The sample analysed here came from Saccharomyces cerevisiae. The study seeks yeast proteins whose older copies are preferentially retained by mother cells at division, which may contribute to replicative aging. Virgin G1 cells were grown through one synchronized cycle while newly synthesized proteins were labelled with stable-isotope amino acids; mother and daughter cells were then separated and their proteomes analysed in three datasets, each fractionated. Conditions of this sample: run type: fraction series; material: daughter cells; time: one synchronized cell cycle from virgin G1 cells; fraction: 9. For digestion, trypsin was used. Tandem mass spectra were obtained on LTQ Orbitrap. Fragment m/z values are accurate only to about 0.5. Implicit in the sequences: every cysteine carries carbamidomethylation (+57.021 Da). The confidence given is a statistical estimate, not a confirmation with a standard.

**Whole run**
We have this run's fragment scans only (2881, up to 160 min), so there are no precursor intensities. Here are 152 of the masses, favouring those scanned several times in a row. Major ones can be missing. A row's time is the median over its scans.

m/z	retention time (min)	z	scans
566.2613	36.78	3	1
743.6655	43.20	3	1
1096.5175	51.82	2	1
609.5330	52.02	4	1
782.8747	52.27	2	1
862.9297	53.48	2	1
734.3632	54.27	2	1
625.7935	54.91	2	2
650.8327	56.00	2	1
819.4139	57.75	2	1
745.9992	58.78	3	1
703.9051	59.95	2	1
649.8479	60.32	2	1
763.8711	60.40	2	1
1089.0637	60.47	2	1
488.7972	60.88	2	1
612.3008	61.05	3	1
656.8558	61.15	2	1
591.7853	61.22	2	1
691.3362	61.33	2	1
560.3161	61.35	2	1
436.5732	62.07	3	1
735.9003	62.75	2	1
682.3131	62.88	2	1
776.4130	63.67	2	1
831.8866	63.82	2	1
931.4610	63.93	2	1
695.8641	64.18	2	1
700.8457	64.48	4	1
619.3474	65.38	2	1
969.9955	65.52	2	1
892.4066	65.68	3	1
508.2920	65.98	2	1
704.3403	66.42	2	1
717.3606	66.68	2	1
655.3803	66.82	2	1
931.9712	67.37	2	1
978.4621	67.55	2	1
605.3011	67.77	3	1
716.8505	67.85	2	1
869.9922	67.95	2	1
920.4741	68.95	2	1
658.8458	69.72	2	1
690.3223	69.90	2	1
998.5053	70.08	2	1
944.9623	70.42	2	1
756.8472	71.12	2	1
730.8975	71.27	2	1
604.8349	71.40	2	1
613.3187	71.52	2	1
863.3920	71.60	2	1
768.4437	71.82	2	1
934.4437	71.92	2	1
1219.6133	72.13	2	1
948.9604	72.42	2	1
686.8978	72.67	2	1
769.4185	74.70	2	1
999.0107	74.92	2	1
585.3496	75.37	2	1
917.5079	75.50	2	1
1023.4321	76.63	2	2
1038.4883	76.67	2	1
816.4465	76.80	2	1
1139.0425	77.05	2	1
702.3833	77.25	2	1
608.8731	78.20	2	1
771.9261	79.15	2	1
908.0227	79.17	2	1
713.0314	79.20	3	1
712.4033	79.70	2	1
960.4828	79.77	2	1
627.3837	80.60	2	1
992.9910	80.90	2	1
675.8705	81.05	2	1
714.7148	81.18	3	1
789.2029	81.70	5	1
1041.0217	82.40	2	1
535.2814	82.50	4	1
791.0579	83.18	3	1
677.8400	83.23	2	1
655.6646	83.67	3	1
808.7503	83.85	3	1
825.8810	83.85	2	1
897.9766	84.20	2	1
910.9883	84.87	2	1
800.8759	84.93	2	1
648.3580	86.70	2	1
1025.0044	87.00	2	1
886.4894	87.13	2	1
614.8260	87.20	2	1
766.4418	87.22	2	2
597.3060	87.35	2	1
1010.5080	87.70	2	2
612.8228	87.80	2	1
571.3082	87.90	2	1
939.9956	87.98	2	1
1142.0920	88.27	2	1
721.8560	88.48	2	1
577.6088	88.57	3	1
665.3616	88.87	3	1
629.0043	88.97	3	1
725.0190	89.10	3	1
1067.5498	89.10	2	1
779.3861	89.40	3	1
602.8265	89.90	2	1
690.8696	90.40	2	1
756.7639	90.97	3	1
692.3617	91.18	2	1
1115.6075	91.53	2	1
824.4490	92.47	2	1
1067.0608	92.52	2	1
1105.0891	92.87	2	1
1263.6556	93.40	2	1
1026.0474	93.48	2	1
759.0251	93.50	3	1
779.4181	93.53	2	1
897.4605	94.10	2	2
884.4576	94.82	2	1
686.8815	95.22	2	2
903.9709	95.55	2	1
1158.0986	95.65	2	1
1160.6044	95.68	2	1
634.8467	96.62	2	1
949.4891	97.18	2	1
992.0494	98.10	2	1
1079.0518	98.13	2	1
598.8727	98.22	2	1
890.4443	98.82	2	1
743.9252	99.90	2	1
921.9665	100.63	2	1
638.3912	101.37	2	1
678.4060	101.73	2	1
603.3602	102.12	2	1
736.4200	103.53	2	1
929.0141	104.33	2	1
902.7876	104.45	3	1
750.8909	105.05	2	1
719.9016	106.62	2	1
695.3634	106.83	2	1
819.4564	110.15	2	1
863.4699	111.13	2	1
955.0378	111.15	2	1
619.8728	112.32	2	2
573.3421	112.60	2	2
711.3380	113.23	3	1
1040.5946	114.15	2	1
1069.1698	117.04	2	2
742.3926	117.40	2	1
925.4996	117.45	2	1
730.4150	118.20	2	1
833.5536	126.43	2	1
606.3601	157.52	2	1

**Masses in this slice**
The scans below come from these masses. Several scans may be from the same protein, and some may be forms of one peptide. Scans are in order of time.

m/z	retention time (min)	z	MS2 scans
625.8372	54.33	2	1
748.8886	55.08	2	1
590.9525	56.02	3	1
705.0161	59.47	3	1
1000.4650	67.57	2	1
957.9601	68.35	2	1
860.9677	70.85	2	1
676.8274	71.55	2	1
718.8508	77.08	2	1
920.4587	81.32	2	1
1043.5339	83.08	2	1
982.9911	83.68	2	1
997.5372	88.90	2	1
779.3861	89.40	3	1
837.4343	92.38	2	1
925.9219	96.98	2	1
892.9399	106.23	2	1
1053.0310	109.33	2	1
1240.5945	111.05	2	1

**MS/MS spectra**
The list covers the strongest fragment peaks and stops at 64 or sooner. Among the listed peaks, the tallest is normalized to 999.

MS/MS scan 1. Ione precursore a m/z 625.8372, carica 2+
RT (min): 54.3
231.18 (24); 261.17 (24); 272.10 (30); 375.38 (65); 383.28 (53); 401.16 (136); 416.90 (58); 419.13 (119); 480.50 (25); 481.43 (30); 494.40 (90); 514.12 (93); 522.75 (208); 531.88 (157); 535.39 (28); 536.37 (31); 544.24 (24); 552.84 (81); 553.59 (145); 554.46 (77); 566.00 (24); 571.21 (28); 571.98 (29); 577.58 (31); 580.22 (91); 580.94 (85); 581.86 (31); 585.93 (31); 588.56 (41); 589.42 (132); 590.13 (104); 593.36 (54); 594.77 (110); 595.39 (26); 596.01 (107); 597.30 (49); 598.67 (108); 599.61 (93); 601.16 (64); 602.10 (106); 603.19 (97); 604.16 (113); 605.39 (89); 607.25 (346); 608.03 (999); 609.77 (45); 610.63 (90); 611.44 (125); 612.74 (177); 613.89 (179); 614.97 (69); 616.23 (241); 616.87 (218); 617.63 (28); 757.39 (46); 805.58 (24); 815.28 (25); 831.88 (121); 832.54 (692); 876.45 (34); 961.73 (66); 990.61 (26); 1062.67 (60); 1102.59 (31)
Top candidate: STTEPIQLNNK[Label:13C(6)] (confidence 99%)
Assigned peaks: 494.40 (y4) | 832.54 (y7) | 416.90 (y7²⁺) | 961.73 (y8) | 481.43 (y8²⁺) | 1062.67 (y9) | 531.88 (y9²⁺) | 419.13 (b4) | 757.39 (b7) | 272.10 (b3-H2O) | 401.16 (b4-H2O) | 611.44 (b6-H2O) | 616.87 (p-H2O²⁺)

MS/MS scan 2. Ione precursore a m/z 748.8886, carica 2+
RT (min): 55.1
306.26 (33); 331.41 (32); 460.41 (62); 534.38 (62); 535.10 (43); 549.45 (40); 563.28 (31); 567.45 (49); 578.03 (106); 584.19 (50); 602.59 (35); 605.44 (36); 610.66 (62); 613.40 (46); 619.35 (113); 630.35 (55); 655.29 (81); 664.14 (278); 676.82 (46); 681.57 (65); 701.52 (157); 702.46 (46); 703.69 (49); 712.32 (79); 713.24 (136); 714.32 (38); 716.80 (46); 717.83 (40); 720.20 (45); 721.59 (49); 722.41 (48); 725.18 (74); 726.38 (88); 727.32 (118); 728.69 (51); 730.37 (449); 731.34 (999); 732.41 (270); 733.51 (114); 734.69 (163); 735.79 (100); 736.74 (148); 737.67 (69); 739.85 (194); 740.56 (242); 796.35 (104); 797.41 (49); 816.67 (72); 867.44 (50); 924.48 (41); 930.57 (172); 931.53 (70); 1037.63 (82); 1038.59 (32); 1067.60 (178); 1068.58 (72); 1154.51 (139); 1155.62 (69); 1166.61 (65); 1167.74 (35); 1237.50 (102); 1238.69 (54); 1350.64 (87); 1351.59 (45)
Top candidate: GITASHNDAGIEAIK (confidence 99%)
Assigned peaks: 331.41 (y3) | 460.41 (y4) | 630.35 (y6) | 701.52 (y7) | 930.57 (y9) | 1067.60 (y10) | 534.38 (y10²⁺) | 1154.51 (y11) | 578.03 (y11²⁺) | 567.45 (b6) | 796.35 (b8) | 867.44 (b9) | 924.48 (b10) | 1037.63 (b11) | 1166.61 (b12) | 1237.50 (b13) | 619.35 (b13²⁺) | 1350.64 (b14) | 549.45 (b6-H2O) | 664.14 (y13²⁺ or b7-NH3) | 739.85 (p-H2O²⁺) | 702.46 (y7 M+1) | 797.41 (b8 M+1) | 931.53 (y9 M+1) | 1038.59 (b11 M+1) | 1068.58 (y10 M+1) | 1155.62 (y11 M+1) | 1167.74 (b12 M+1) | 1238.69 (b13 M+1) | 1351.59 (b14 M+1)

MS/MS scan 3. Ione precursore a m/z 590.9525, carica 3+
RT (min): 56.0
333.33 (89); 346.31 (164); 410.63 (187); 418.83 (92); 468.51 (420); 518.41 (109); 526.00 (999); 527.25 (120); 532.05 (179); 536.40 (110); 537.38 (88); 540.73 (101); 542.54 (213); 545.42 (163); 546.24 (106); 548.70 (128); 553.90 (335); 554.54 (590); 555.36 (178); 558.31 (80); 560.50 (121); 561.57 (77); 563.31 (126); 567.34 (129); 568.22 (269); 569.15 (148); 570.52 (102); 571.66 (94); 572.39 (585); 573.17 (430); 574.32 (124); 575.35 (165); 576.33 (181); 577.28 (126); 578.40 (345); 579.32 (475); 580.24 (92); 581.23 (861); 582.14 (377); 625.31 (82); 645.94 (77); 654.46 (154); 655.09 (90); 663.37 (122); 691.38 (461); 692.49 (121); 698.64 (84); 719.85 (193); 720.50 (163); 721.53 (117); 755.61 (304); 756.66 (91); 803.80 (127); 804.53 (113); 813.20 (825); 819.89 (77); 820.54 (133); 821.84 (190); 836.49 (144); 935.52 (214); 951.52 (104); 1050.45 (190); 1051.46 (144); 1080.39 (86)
Top candidate: RSYFHEDDKFIADK (confidence 99%)
Assigned peaks: 333.33 (y3) | 836.49 (y7) | 418.83 (y7²⁺) | 951.52 (y8) | 1080.39 (y9) | 540.73 (y9²⁺) | 554.54 (b4) | 691.38 (b5) | 346.31 (b5²⁺) | 820.54 (b6) | 935.52 (b7) | 468.51 (b7²⁺) | 1050.45 (b8) | 526.00 (b8²⁺) | 719.85 (b11²⁺) | 755.61 (b12²⁺) | 813.20 (b13²⁺) | 575.35 (y5-H2O) | 576.33 (y5-NH3) | 663.37 (b10²⁺ or a5) | 555.36 (b4 M+1) | 692.49 (b5 M+1) | 1051.46 (b8 M+1)

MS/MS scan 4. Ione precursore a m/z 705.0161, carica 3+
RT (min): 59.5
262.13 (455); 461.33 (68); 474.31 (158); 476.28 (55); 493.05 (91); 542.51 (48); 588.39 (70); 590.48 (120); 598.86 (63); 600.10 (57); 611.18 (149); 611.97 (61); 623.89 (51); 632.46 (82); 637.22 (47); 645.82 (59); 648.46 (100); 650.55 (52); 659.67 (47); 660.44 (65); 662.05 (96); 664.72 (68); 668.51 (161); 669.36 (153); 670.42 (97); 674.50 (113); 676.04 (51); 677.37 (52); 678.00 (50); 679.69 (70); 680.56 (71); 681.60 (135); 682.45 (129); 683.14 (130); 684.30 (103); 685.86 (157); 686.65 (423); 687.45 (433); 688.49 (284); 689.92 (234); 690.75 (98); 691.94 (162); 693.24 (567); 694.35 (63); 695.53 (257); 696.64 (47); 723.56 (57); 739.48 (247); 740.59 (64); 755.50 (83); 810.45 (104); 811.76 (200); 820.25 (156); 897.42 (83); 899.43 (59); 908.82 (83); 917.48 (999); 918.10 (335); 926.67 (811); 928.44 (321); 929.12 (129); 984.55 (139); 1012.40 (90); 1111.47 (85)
Top candidate: EKGCETIVLVSSAGAHPDSR (confidence 99%)
Assigned peaks: 262.13 (y2) | 474.31 (y4) | 611.18 (y5) | 739.48 (y7) | 810.45 (y8) | 897.42 (y9) | 984.55 (y10) | 493.05 (y10²⁺) | 542.51 (y11²⁺) | 598.86 (y12²⁺) | 648.46 (y13²⁺) | 755.50 (y15²⁺) | 820.25 (y16²⁺) | 928.44 (y18²⁺) | 917.48 (b8) | 926.67 (b18²⁺) | 899.43 (b8-H2O) | 677.37 (a6) | 687.45 (b6-H2O or b13²⁺) | 740.59 (y7 M+1)

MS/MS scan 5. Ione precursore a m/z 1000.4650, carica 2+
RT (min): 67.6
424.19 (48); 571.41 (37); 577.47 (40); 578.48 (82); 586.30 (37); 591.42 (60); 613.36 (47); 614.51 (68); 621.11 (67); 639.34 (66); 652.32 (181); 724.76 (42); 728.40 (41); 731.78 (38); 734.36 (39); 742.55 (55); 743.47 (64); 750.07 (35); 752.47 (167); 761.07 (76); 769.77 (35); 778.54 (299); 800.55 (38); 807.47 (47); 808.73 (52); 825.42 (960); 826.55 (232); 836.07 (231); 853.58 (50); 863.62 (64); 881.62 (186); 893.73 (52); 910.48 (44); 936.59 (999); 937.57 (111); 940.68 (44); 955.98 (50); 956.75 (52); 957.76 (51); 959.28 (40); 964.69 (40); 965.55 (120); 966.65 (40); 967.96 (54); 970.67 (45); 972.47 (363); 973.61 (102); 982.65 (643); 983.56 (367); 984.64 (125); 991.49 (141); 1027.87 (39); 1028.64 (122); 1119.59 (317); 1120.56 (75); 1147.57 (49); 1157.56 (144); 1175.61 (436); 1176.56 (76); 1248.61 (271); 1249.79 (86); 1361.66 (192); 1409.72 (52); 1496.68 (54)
Top candidate: LTDDGHLEFFPHSSANGR (confidence 99%)
Assigned peaks: 591.42 (y6) | 728.40 (y7) | 825.42 (y8) | 972.47 (y9) | 1119.59 (y10) | 1248.61 (y11) | 1361.66 (y12) | 750.07 (y13²⁺) | 778.54 (y14²⁺) | 836.07 (y15²⁺) | 639.34 (b6) | 752.47 (b7) | 881.62 (b8) | 1028.64 (b9) | 1175.61 (b10) | 1409.72 (b12) | 1496.68 (b13) | 807.47 (y8-H2O) | 734.36 (b7-H2O) | 1157.56 (b10-H2O) | 853.58 (a8) | 1147.57 (a10) | 991.49 (p-H2O²⁺) | 826.55 (y8 M+1) | 973.61 (y9 M+1) | 1120.56 (y10 M+1) | 1176.56 (b10 M+1) | 1249.79 (y11 M+1)

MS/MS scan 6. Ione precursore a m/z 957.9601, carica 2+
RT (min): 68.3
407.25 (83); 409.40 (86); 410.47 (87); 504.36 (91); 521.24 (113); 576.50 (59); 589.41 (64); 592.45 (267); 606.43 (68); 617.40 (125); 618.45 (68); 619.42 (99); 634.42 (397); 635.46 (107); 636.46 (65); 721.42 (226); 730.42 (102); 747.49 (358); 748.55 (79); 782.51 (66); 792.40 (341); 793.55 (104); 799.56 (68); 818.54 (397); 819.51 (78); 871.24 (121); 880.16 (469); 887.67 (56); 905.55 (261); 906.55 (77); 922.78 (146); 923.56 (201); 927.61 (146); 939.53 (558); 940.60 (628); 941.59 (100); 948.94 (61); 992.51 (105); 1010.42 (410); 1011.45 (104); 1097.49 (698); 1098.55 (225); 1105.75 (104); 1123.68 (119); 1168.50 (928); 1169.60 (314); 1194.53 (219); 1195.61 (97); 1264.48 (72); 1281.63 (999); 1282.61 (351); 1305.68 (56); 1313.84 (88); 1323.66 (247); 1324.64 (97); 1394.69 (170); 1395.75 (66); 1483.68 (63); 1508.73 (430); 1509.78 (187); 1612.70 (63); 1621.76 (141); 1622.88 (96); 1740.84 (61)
Top candidate: VGHINIIASSMAECEQR (confidence 99%)
Assigned peaks: 592.45 (y4) | 721.42 (y5) | 792.40 (y6) | 923.56 (y7) | 1010.42 (y8) | 1097.49 (y9) | 1168.50 (y10) | 1281.63 (y11) | 1394.69 (y12) | 1508.73 (y13) | 1621.76 (y14) | 880.16 (y15²⁺) | 407.25 (b4) | 521.24 (b5) | 634.42 (b6) | 747.49 (b7) | 818.54 (b8) | 905.55 (b9) | 992.51 (b10) | 1123.68 (b11) | 1323.66 (b13) | 1483.68 (b14) | 1612.70 (b15) | 1264.48 (y11-NH3) | 504.36 (b5-NH3) | 617.40 (b6-NH3) | 730.42 (b7-NH3) | 887.67 (b9-H2O) | 1305.68 (b13-H2O) | 606.43 (a6) | 871.24 (b16²⁺ or y15-H2O²⁺) | 948.94 (p-H2O²⁺) | 635.46 (b6 M+1) | 748.55 (b7 M+1) | 793.55 (y6 M+1) | 819.51 (b8 M+1) | 906.55 (b9 M+1) | 1011.45 (y8 M+1) | 1098.55 (y9 M+1) | 1169.60 (y10 M+1) | 1282.61 (y11 M+1) | 1324.64 (b13 M+1) | 1395.75 (y12 M+1) | 1509.78 (y13 M+1) | 1622.88 (y14 M+1)

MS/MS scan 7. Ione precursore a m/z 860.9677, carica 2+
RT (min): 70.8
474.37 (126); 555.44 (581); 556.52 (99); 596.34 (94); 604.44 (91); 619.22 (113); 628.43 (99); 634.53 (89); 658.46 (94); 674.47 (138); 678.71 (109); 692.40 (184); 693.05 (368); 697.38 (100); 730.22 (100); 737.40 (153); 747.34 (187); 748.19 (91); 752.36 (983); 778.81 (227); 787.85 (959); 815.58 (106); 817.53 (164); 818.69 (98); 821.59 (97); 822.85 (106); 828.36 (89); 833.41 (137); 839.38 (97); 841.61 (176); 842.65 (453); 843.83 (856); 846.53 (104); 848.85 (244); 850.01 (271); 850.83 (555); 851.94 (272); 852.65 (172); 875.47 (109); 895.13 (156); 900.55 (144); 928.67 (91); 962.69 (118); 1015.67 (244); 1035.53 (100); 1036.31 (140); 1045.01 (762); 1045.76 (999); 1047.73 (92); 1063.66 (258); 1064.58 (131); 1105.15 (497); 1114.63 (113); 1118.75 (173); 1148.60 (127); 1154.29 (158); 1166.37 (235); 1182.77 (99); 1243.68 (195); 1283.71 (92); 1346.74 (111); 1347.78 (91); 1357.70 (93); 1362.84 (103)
Top candidate: INHLEVDQNIAVISR (confidence 99%)
Assigned peaks: 474.37 (y4) | 658.46 (y6) | 900.55 (y8) | 1015.67 (y9) | 1114.63 (y10) | 1243.68 (y11) | 821.59 (b7) | 1063.66 (b9) | 1346.74 (b12) | 1064.58 (b9 M+1) | 1347.78 (b12 M+1)

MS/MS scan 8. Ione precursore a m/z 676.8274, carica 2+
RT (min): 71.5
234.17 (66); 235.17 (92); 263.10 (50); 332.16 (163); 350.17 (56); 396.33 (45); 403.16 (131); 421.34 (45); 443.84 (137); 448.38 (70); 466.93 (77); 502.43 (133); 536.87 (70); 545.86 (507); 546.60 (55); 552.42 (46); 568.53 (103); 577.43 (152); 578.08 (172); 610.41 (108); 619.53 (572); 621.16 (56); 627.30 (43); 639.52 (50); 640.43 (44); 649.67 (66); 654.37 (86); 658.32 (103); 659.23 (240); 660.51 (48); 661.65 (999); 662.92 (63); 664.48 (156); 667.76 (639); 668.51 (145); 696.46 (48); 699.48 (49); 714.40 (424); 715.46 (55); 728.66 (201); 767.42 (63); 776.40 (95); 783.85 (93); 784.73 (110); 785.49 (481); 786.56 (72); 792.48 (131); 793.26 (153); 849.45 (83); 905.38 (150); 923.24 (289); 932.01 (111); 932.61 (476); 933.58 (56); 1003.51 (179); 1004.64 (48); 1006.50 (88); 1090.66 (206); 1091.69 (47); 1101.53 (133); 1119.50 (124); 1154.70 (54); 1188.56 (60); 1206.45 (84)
Top candidate: DFSAFAHETISK (confidence 99%)
Assigned peaks: 234.17 (y2) | 448.38 (y4) | 577.43 (y5) | 714.40 (y6) | 785.49 (y7) | 932.61 (y8) | 466.93 (y8²⁺) | 1003.51 (y9) | 502.43 (y9²⁺) | 1090.66 (y10) | 545.86 (y10²⁺) | 619.53 (y11²⁺) | 263.10 (b2) | 350.17 (b3) | 421.34 (b4) | 568.53 (b5) | 639.52 (b6) | 776.40 (b7) | 905.38 (b8) | 1006.50 (b9) | 1119.50 (b10) | 1206.45 (b11) | 696.46 (y6-H2O) | 767.42 (y7-H2O) | 332.16 (b3-H2O) | 403.16 (b4-H2O) | 621.16 (b6-H2O) | 1101.53 (b10-H2O) | 1188.56 (b11-H2O) | 235.17 (a2) | 667.76 (p-H2O²⁺) | 715.46 (y6 M+1) | 786.56 (y7 M+1) | 933.58 (y8 M+1) | 1004.64 (y9 M+1) | 1091.69 (y10 M+1)

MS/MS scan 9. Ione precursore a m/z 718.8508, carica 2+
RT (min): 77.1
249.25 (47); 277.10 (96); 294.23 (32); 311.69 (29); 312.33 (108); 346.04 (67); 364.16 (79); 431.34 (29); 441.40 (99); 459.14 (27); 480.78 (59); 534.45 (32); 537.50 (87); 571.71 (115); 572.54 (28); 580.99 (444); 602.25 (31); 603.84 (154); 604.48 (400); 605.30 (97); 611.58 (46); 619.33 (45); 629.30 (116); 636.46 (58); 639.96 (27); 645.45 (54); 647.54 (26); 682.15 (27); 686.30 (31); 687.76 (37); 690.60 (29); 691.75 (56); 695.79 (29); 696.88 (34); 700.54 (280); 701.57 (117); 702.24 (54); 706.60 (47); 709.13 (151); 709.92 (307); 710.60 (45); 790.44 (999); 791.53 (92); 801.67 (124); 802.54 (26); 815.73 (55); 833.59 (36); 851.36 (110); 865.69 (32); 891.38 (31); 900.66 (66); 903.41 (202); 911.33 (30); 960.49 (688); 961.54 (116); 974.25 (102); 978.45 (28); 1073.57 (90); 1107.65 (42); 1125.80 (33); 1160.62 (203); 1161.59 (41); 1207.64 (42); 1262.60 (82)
Top candidate: FESLGIWYEHR (confidence 99%)
Assigned peaks: 312.33 (y2) | 441.40 (y3) | 604.48 (y4) | 790.44 (y5) | 903.41 (y6) | 960.49 (y7) | 480.78 (y7²⁺) | 1073.57 (y8) | 537.50 (y8²⁺) | 1160.62 (y9) | 580.99 (y9²⁺) | 645.45 (y10²⁺) | 277.10 (b2) | 364.16 (b3) | 534.45 (b5) | 647.54 (b6) | 833.59 (b7) | 1262.60 (b10) | 294.23 (y2-H2O) | 346.04 (b3-H2O) | 459.14 (b4-H2O) | 629.30 (b6-H2O) | 978.45 (b8-H2O) | 1107.65 (b9-H2O) | 249.25 (a2) | 619.33 (a6) | 709.92 (p-H2O²⁺) | 605.30 (y4 M+1) | 791.53 (y5 M+1) | 961.54 (y7 M+1) | 1161.59 (y9 M+1)

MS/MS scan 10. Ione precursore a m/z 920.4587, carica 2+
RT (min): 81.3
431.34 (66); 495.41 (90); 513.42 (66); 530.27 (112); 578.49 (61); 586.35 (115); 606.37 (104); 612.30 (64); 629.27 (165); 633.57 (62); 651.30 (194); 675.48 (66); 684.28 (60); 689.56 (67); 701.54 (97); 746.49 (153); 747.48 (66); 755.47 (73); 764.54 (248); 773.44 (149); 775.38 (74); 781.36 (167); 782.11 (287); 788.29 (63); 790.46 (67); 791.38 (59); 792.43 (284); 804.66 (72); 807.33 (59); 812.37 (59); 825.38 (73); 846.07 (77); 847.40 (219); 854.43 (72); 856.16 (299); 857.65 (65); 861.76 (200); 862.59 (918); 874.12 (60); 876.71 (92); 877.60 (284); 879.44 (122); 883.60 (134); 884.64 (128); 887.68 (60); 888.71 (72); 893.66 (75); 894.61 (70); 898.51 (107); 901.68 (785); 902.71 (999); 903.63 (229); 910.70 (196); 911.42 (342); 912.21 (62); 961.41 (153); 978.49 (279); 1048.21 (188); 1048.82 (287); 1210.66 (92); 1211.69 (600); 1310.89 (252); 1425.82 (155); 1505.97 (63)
Top candidate: no confident match

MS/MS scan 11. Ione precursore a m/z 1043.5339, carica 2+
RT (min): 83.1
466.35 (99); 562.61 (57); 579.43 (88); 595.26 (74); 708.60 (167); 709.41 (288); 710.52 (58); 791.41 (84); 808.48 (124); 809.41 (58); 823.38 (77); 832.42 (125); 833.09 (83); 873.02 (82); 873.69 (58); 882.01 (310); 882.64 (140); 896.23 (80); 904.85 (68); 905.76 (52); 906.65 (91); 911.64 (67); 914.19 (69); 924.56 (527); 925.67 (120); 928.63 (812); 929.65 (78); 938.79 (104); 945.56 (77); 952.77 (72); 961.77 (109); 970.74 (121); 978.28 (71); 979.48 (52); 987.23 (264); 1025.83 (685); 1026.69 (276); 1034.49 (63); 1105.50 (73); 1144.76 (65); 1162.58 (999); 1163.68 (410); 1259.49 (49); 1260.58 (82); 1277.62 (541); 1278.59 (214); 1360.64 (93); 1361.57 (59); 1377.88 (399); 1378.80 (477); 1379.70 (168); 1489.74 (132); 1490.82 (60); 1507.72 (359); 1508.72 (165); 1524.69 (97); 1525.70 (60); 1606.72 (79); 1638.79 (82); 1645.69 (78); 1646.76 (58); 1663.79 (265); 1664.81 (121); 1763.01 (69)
Top candidate: IPIVGVETN[Deamidated]GCHVFNTSLK (confidence 99%)
Assigned peaks: 709.41 (y6) | 808.48 (y7) | 945.56 (y8) | 1105.50 (y9) | 1162.58 (y10) | 1277.62 (y11) | 1378.80 (y12) | 1507.72 (y13) | 1606.72 (y14) | 1663.79 (y15) | 832.42 (y15²⁺) | 1763.01 (y16) | 882.01 (y16²⁺) | 938.79 (y17²⁺) | 987.23 (y18²⁺) | 579.43 (b6) | 708.60 (b7) | 924.56 (b9) | 1377.88 (b13) | 1524.69 (b14) | 1638.79 (b15) | 970.74 (b18²⁺) | 1259.49 (y11-H2O) | 1489.74 (y13-H2O) | 1645.69 (y15-H2O) | 823.38 (y15-H2O²⁺) | 873.02 (y16-H2O²⁺) | 906.65 (b9-H2O) | 791.41 (b8-H2O or y7-NH3) | 1260.58 (y11-NH3 or b12-H2O) | 1360.64 (b13-NH3 or y12-H2O) | 1034.49 (p-H2O²⁺) | 710.52 (y6 M+1) | 925.67 (b9 M+1) | 1163.68 (y10 M+1) | 1379.70 (y12 M+1) | 1490.82 (y13-H2O M+1) | 1508.72 (y13 M+1) | 1525.70 (b14 M+1) | 1664.81 (y15 M+1)

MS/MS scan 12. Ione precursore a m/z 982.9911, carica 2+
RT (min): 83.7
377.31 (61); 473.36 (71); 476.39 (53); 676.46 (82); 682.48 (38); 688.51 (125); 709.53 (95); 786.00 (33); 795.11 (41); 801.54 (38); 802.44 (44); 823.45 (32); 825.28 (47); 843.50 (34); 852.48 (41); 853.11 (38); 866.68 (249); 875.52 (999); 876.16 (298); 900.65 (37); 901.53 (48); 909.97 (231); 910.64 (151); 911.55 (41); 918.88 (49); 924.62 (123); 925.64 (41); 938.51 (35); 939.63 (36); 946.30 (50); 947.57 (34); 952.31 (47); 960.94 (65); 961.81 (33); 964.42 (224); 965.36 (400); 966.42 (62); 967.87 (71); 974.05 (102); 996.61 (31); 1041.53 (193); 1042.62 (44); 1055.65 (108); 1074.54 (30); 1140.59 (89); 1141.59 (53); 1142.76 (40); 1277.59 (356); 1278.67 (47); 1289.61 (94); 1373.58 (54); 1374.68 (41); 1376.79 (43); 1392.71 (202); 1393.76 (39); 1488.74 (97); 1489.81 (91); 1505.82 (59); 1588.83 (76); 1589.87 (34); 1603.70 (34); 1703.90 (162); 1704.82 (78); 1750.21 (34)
Top candidate: SKPFIDHVMSFSIVDDK (confidence 99%)
Assigned peaks: 377.31 (y3) | 476.39 (y4) | 676.46 (y6) | 823.45 (y7) | 910.64 (y8) | 1041.53 (y9) | 1140.59 (y10) | 1277.59 (y11) | 1392.71 (y12) | 1505.82 (y13) | 875.52 (y15²⁺) | 939.63 (y16²⁺) | 688.51 (b6) | 825.28 (b7) | 924.62 (b8) | 1055.65 (b9) | 1289.61 (b11) | 1376.79 (b12) | 1588.83 (b14) | 1703.90 (b15) | 909.97 (b16²⁺) | 1488.74 (y13-NH3) | 866.68 (y15-H2O²⁺) | 974.05 (p-H2O²⁺) | 911.55 (y8 M+1) | 925.64 (b8 M+1) | 1042.62 (y9 M+1) | 1141.59 (y10 M+1) | 1278.67 (y11 M+1) | 1393.76 (y12 M+1) | 1589.87 (b14 M+1) | 1704.82 (b15 M+1)

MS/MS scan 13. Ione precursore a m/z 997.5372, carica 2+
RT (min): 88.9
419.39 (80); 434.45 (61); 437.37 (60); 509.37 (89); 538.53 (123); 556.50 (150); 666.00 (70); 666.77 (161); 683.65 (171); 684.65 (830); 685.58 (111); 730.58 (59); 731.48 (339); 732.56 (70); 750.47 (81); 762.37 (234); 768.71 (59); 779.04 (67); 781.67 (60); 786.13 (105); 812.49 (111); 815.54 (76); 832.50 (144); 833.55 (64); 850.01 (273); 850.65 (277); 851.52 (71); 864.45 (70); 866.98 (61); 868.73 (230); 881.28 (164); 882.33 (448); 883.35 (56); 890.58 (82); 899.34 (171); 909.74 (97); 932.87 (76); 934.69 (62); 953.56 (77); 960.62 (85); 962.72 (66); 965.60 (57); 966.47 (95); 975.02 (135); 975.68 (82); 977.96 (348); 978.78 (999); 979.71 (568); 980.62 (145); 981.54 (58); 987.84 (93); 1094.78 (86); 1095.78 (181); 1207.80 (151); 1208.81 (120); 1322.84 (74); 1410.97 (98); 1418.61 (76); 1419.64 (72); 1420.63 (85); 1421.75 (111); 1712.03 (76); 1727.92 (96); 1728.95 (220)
Top candidate: CIYFSDIVPSK[Label:13C(6)]PLSDLK[Label:13C(6)] (confidence 50%)
Assigned peaks: 812.49 (y7) | 1095.78 (y10) | 1410.97 (y13) | 437.37 (b3) | 786.13 (b6) | 899.34 (b7) | 1728.95 (b15) | 419.39 (b3-H2O) | 881.28 (b7-H2O) | 1712.03 (b15-NH3)

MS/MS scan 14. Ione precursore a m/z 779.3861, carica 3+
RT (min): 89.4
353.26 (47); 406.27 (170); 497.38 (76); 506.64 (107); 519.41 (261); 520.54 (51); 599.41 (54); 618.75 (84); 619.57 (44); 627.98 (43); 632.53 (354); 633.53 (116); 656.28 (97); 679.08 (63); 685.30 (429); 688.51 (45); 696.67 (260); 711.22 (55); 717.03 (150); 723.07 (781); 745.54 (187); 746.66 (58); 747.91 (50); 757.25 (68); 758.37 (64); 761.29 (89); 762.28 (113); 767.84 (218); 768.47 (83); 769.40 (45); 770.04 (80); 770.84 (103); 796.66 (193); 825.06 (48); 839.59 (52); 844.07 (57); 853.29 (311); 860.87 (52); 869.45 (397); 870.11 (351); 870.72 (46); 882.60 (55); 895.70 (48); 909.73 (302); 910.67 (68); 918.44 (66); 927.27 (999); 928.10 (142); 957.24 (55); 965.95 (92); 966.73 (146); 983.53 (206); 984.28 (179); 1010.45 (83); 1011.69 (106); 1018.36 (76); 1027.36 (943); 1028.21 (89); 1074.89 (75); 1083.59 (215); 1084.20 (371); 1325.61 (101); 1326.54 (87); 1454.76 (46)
Top candidate: GILSLDWCHQDEHLLLSSGR (confidence 99%)
Assigned peaks: 406.27 (y4) | 519.41 (y5) | 632.53 (y6) | 745.54 (y7) | 882.60 (y8) | 1011.69 (y9) | 506.64 (y9²⁺) | 627.98 (y11²⁺) | 696.67 (y12²⁺) | 869.45 (y14²⁺) | 927.27 (y15²⁺) | 983.53 (y16²⁺) | 656.28 (y16³⁺) | 1027.36 (y17²⁺) | 685.30 (y17³⁺) | 1083.59 (y18²⁺) | 723.07 (y18³⁺) | 599.41 (b6) | 1325.61 (b11) | 1454.76 (b12) | 796.66 (b13²⁺) | 853.29 (b14²⁺) | 909.73 (b15²⁺) | 965.95 (b16²⁺) | 353.26 (b4-H2O) | 844.07 (b14-H2O²⁺) | 957.24 (b16-H2O²⁺) | 618.75 (y15³⁺ or y11-H2O²⁺) | 520.54 (y5 M+1) | 633.53 (y6 M+1) | 746.66 (y7 M+1) | 1326.54 (b11 M+1)

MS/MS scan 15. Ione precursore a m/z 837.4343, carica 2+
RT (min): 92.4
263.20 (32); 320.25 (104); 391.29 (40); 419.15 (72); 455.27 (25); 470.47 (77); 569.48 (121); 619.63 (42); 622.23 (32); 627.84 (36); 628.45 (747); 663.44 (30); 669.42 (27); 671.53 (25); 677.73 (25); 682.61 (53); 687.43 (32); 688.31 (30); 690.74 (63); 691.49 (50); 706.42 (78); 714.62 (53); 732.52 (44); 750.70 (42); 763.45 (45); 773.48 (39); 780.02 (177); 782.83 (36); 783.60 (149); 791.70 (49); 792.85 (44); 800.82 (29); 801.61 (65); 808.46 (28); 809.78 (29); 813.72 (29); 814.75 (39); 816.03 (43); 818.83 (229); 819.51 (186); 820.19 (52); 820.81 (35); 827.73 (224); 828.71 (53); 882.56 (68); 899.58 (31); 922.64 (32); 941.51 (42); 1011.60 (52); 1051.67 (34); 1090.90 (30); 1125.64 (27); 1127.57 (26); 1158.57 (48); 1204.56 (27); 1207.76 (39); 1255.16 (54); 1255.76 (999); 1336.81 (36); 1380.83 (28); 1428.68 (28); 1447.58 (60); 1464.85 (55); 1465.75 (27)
Top candidate: DFGVPFEVTIVSAHR (confidence 99%)
Assigned peaks: 470.47 (y4) | 569.48 (y5) | 682.61 (y6) | 783.60 (y7) | 882.56 (y8) | 1011.60 (y9) | 1255.76 (y11) | 628.45 (y11²⁺) | 780.02 (y14²⁺) | 263.20 (b2) | 320.25 (b3) | 663.44 (b6) | 1336.81 (y12-H2O) | 391.29 (a4)

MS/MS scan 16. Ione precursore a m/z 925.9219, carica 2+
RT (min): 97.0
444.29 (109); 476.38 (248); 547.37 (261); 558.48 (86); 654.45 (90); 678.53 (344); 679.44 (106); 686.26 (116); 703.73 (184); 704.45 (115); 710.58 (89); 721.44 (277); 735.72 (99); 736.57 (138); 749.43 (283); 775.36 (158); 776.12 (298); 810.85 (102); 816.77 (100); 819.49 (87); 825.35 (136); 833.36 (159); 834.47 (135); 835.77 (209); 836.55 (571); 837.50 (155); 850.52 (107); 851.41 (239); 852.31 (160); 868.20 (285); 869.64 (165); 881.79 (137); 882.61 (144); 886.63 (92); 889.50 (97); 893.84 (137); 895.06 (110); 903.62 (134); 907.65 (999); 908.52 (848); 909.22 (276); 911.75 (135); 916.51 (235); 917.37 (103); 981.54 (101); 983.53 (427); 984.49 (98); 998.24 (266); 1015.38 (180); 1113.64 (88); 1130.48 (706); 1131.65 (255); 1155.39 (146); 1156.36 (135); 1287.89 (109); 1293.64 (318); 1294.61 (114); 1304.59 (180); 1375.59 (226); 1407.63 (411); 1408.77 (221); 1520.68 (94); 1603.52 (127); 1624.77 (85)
Top candidate: NSEINYFFSAMANNTK (confidence 99%)
Assigned peaks: 476.38 (y4) | 547.37 (y5) | 678.53 (y6) | 749.43 (y7) | 836.55 (y8) | 983.53 (y9) | 1130.48 (y10) | 1293.64 (y11) | 1407.63 (y12) | 1520.68 (y13) | 444.29 (b4) | 558.48 (b5) | 721.44 (b6) | 1015.38 (b8) | 1304.59 (b11) | 1375.59 (b12) | 819.49 (y8-NH3) | 1113.64 (y10-NH3) | 850.52 (b7-H2O) | 851.41 (b7-NH3) | 704.45 (b6-NH3 or y12²⁺) | 679.44 (y6 M+1) | 837.50 (y8 M+1) | 852.31 (b7-NH3 M+1) | 984.49 (y9 M+1) | 1131.65 (y10 M+1) | 1294.61 (y11 M+1) | 1408.77 (y12 M+1)

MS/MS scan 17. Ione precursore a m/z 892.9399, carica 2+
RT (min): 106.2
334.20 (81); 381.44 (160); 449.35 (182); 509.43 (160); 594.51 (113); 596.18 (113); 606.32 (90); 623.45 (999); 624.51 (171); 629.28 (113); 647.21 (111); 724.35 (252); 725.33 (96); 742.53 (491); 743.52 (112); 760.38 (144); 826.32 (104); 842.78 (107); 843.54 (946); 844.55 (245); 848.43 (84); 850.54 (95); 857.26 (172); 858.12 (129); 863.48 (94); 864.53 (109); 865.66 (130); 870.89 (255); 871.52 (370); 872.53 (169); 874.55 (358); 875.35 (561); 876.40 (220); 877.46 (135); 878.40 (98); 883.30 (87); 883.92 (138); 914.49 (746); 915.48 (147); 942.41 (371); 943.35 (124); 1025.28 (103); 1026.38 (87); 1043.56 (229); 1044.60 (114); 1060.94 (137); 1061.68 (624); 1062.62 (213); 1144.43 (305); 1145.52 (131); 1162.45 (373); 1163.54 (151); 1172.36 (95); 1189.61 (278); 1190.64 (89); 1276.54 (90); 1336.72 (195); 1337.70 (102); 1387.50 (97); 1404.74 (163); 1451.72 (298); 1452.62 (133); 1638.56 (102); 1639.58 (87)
Top candidate: FWDFQFATLNQSFK[Label:13C(6)] (confidence 99%)
Assigned peaks: 629.28 (y5) | 742.53 (y6) | 843.54 (y7) | 914.49 (y8) | 1061.68 (y9) | 1189.61 (y10) | 1336.72 (y11) | 1451.72 (y12) | 334.20 (b2) | 449.35 (b3) | 596.18 (b4) | 724.35 (b5) | 871.52 (b6) | 942.41 (b7) | 1043.56 (b8) | 883.92 (p-H2O²⁺) | 725.33 (b5 M+1) | 743.52 (y6 M+1) | 844.55 (y7 M+1) | 872.53 (b6 M+1) | 915.48 (y8 M+1) | 943.35 (b7 M+1) | 1044.60 (b8 M+1) | 1062.62 (y9 M+1) | 1190.64 (y10 M+1) | 1337.70 (y11 M+1) | 1452.62 (y12 M+1)

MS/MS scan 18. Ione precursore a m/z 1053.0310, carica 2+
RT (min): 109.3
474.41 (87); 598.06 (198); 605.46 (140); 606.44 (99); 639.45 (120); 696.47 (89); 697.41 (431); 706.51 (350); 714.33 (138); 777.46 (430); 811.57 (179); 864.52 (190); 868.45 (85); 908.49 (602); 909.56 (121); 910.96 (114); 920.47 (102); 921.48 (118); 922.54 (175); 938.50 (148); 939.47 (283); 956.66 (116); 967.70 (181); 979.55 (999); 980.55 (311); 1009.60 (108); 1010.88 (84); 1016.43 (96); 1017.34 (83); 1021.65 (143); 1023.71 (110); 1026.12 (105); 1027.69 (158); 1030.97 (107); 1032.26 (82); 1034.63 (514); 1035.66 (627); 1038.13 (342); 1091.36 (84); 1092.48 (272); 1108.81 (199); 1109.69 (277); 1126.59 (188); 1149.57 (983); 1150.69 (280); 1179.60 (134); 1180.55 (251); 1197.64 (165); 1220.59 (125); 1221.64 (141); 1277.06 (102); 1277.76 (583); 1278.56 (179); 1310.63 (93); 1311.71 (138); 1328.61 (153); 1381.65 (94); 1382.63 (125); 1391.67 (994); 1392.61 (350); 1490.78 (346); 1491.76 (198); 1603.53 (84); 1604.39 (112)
Top candidate: GNIGCLVNGAGLAMATMDVIK (confidence 99%)
Assigned peaks: 474.41 (y4) | 605.46 (y5) | 706.51 (y6) | 777.46 (y7) | 908.49 (y8) | 979.55 (y9) | 1092.48 (y10) | 1149.57 (y11) | 1220.59 (y12) | 1277.76 (y13) | 639.45 (y13²⁺) | 1391.67 (y14) | 1490.78 (y15) | 910.96 (y18²⁺) | 967.70 (y19²⁺) | 714.33 (b7) | 1126.59 (b12) | 1197.64 (b13) | 1328.61 (b14) | 697.41 (b7-NH3) | 868.45 (b9-NH3) | 938.50 (b10-H2O) | 939.47 (b10-NH3) | 1179.60 (b13-H2O) | 1180.55 (b13-NH3) | 1310.63 (b14-H2O) | 1311.71 (b14-NH3) | 1381.65 (b15-H2O) | 1382.63 (b15-NH3) | 696.47 (b7-H2O or y14²⁺) | 909.56 (y8 M+1) | 980.55 (y9 M+1) | 1150.69 (y11 M+1) | 1278.56 (y13 M+1) | 1392.61 (y14 M+1) | 1491.76 (y15 M+1)

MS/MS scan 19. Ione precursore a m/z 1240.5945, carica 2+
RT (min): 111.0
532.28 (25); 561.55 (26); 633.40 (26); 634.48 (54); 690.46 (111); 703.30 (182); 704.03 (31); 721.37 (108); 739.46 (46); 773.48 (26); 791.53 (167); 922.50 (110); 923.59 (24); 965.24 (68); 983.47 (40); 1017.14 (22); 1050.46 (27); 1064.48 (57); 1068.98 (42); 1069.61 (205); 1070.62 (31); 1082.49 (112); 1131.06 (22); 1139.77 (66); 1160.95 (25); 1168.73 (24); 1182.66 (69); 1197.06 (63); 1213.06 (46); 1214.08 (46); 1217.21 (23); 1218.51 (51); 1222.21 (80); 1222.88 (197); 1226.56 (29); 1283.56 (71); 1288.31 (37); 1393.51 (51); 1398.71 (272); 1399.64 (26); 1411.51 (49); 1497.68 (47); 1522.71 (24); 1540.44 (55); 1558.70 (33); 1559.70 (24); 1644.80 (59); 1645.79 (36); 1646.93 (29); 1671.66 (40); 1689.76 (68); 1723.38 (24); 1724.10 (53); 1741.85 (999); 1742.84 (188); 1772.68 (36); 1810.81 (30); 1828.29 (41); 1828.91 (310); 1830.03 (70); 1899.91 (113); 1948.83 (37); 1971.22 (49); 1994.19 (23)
Top candidate: TTCFAASPFVDTLFMTGTSGGALK (confidence 99%)
Assigned peaks: 532.28 (y6) | 633.40 (y7) | 690.46 (y8) | 791.53 (y9) | 922.50 (y10) | 1069.61 (y11) | 1182.66 (y12) | 1398.71 (y14) | 1497.68 (y15) | 1644.80 (y16) | 1741.85 (y17) | 1828.91 (y18) | 1899.91 (y19) | 1139.77 (y22²⁺) | 983.47 (b9) | 1082.49 (b10) | 1411.51 (b13) | 1558.70 (b14) | 1689.76 (b15) | 1948.83 (b18) | 773.48 (y9-H2O) | 1810.81 (y18-H2O) | 721.37 (b7-H2O) | 1064.48 (b10-H2O) | 1671.66 (b15-H2O) | 923.59 (y10 M+1) | 1070.62 (y11 M+1) | 1399.64 (y14 M+1) | 1559.70 (b14 M+1) | 1645.79 (y16 M+1) | 1742.84 (y17 M+1) | 1830.03 (y18 M+1)

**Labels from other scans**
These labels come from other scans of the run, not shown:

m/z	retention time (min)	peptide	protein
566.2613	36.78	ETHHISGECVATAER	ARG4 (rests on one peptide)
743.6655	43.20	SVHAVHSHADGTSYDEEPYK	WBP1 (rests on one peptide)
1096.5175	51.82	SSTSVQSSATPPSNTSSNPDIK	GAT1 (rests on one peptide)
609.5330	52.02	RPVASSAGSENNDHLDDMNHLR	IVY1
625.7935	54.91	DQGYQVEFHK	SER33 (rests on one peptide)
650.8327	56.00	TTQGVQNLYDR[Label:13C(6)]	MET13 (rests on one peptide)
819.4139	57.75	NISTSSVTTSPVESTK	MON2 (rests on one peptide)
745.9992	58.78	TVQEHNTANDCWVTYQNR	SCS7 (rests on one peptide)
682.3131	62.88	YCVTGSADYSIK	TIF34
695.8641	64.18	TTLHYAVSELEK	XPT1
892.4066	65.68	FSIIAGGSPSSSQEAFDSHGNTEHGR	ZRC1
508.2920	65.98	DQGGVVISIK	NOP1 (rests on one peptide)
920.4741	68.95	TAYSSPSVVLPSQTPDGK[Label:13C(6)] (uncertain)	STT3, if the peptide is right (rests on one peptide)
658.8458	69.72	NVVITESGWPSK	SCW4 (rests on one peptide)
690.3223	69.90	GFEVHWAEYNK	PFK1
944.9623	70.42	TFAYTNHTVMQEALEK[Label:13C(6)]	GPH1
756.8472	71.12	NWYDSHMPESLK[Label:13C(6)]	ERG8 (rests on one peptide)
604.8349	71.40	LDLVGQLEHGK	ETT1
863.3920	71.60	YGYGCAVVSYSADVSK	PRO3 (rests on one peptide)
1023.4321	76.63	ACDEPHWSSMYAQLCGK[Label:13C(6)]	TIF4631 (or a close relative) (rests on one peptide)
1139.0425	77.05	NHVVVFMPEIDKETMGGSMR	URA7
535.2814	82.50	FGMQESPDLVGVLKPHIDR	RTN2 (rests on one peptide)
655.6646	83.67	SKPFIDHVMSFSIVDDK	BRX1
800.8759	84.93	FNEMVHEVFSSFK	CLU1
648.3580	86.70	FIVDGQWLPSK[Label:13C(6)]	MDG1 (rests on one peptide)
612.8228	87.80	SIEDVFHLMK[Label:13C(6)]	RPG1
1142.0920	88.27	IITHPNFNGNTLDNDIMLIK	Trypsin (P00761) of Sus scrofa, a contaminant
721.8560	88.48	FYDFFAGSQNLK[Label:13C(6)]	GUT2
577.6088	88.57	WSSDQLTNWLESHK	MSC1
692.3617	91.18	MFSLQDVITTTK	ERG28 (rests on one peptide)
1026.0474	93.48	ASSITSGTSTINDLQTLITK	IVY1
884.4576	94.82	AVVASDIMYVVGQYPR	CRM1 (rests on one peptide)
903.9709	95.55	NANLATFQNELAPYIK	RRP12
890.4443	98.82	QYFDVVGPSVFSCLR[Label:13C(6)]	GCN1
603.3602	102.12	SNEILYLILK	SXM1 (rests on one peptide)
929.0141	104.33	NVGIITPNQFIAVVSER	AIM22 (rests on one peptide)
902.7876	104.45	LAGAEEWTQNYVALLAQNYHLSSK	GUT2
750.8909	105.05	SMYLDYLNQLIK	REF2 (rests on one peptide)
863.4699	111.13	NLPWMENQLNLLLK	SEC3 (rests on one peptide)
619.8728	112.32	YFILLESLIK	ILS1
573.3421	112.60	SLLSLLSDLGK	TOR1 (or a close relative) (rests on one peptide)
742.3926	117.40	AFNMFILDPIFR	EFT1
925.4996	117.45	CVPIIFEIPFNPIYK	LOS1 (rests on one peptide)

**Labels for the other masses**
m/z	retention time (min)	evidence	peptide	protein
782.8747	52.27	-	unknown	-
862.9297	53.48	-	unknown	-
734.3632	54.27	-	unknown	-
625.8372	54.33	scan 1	STTEPIQLNNK[Label:13C(6)]	TY1B-DR6 (or a close relative)
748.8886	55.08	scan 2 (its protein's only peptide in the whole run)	GITASHNDAGIEAIK	RCL1 (rests on one peptide)
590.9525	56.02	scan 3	RSYFHEDDKFIADK	TPI1
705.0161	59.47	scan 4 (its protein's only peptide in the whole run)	EKGCETIVLVSSAGAHPDSR	FMP52 (rests on one peptide)
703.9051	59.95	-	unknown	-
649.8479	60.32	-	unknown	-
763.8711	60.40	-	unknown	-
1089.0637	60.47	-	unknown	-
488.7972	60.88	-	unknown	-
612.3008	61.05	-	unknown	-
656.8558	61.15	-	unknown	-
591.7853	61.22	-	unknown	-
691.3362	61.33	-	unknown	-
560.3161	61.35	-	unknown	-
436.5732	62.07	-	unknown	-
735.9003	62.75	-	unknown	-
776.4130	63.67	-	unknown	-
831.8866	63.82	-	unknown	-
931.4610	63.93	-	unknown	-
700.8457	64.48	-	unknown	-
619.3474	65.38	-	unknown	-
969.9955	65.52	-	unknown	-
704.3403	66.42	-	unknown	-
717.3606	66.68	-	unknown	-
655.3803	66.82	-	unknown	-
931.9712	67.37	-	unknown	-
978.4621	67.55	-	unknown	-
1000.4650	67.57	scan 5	LTDDGHLEFFPHSSANGR	CDC33
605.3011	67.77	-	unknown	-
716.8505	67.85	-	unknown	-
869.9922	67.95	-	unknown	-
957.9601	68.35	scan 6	VGHINIIASSMAECEQR	ADE2
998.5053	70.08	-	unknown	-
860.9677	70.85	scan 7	INHLEVDQNIAVISR	UTP4
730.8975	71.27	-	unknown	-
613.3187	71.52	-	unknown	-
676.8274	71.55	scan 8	DFSAFAHETISK	URB1
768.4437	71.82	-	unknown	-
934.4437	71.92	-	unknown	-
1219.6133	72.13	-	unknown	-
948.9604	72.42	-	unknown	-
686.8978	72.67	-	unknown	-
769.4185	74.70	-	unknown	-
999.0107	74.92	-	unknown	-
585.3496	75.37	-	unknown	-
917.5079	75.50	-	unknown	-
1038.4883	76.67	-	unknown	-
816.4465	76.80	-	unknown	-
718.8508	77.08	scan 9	FESLGIWYEHR	IDP2
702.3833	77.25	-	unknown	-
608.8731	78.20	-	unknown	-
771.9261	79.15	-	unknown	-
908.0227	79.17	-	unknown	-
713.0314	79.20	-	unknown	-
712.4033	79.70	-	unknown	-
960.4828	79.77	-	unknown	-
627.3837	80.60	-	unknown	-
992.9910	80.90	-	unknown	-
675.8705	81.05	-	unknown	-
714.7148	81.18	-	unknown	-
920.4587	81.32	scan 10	unknown	-
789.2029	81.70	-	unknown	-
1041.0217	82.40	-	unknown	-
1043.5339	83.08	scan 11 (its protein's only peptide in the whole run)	IPIVGVETN[Deamidated]GCHVFNTSLK	CHA1 (rests on one peptide)
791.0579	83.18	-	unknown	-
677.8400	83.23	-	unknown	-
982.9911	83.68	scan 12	SKPFIDHVMSFSIVDDK	BRX1
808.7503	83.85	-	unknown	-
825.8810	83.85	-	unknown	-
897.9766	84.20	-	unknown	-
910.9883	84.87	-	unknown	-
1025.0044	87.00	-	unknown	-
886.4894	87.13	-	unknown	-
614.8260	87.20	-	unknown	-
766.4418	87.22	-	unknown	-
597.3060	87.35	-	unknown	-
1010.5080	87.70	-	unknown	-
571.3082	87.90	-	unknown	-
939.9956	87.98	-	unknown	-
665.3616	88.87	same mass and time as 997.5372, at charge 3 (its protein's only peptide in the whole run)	CIYFSDIVPSK[Label:13C(6)]PLSDLK[Label:13C(6)] (uncertain)	MNN5, if the peptide is right (rests on one peptide)
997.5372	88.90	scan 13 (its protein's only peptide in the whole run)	CIYFSDIVPSK[Label:13C(6)]PLSDLK[Label:13C(6)] (uncertain)	MNN5, if the peptide is right (rests on one peptide)
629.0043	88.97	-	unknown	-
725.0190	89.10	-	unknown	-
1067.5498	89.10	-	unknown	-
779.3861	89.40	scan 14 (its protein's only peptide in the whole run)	GILSLDWCHQDEHLLLSSGR	SEC31 (rests on one peptide)
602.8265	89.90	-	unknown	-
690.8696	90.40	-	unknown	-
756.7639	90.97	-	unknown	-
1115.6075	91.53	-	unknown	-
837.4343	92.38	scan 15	DFGVPFEVTIVSAHR	ADE2
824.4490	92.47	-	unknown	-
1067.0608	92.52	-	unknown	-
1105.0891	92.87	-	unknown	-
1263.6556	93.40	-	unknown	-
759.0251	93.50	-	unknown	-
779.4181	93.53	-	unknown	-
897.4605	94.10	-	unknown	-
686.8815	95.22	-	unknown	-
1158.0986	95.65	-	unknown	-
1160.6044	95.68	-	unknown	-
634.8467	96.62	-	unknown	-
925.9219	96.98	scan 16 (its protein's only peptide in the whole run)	NSEINYFFSAMANNTK	PHO2 (rests on one peptide)
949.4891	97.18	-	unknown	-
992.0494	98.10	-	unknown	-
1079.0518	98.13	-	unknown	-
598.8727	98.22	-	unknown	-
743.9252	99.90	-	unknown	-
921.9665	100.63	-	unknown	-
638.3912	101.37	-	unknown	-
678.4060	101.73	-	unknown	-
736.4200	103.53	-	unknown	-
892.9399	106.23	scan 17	FWDFQFATLNQSFK[Label:13C(6)]	UTP4
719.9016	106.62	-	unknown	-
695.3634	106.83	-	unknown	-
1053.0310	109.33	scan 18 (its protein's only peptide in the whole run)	GNIGCLVNGAGLAMATMDVIK	LSC2 (rests on one peptide)
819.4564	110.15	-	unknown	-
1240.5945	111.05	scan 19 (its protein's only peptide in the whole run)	TTCFAASPFVDTLFMTGTSGGALK	UME1 (rests on one peptide)
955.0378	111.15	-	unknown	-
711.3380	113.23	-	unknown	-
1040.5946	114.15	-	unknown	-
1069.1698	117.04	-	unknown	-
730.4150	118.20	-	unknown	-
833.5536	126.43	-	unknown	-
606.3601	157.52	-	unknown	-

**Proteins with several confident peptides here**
- Scans 6 and 15: 2 peptides of Phosphoribosylaminoimidazole carboxylase (ADE2, P21264). These scans cover residues 359-375 and 427-441 of its 571 residues.
- Scans 7 and 17: 2 peptides of U3 small nucleolar RNA-associated protein 4 (UTP4, Q06679). These scans cover residues 264-277 and 531-545 of its 776 residues.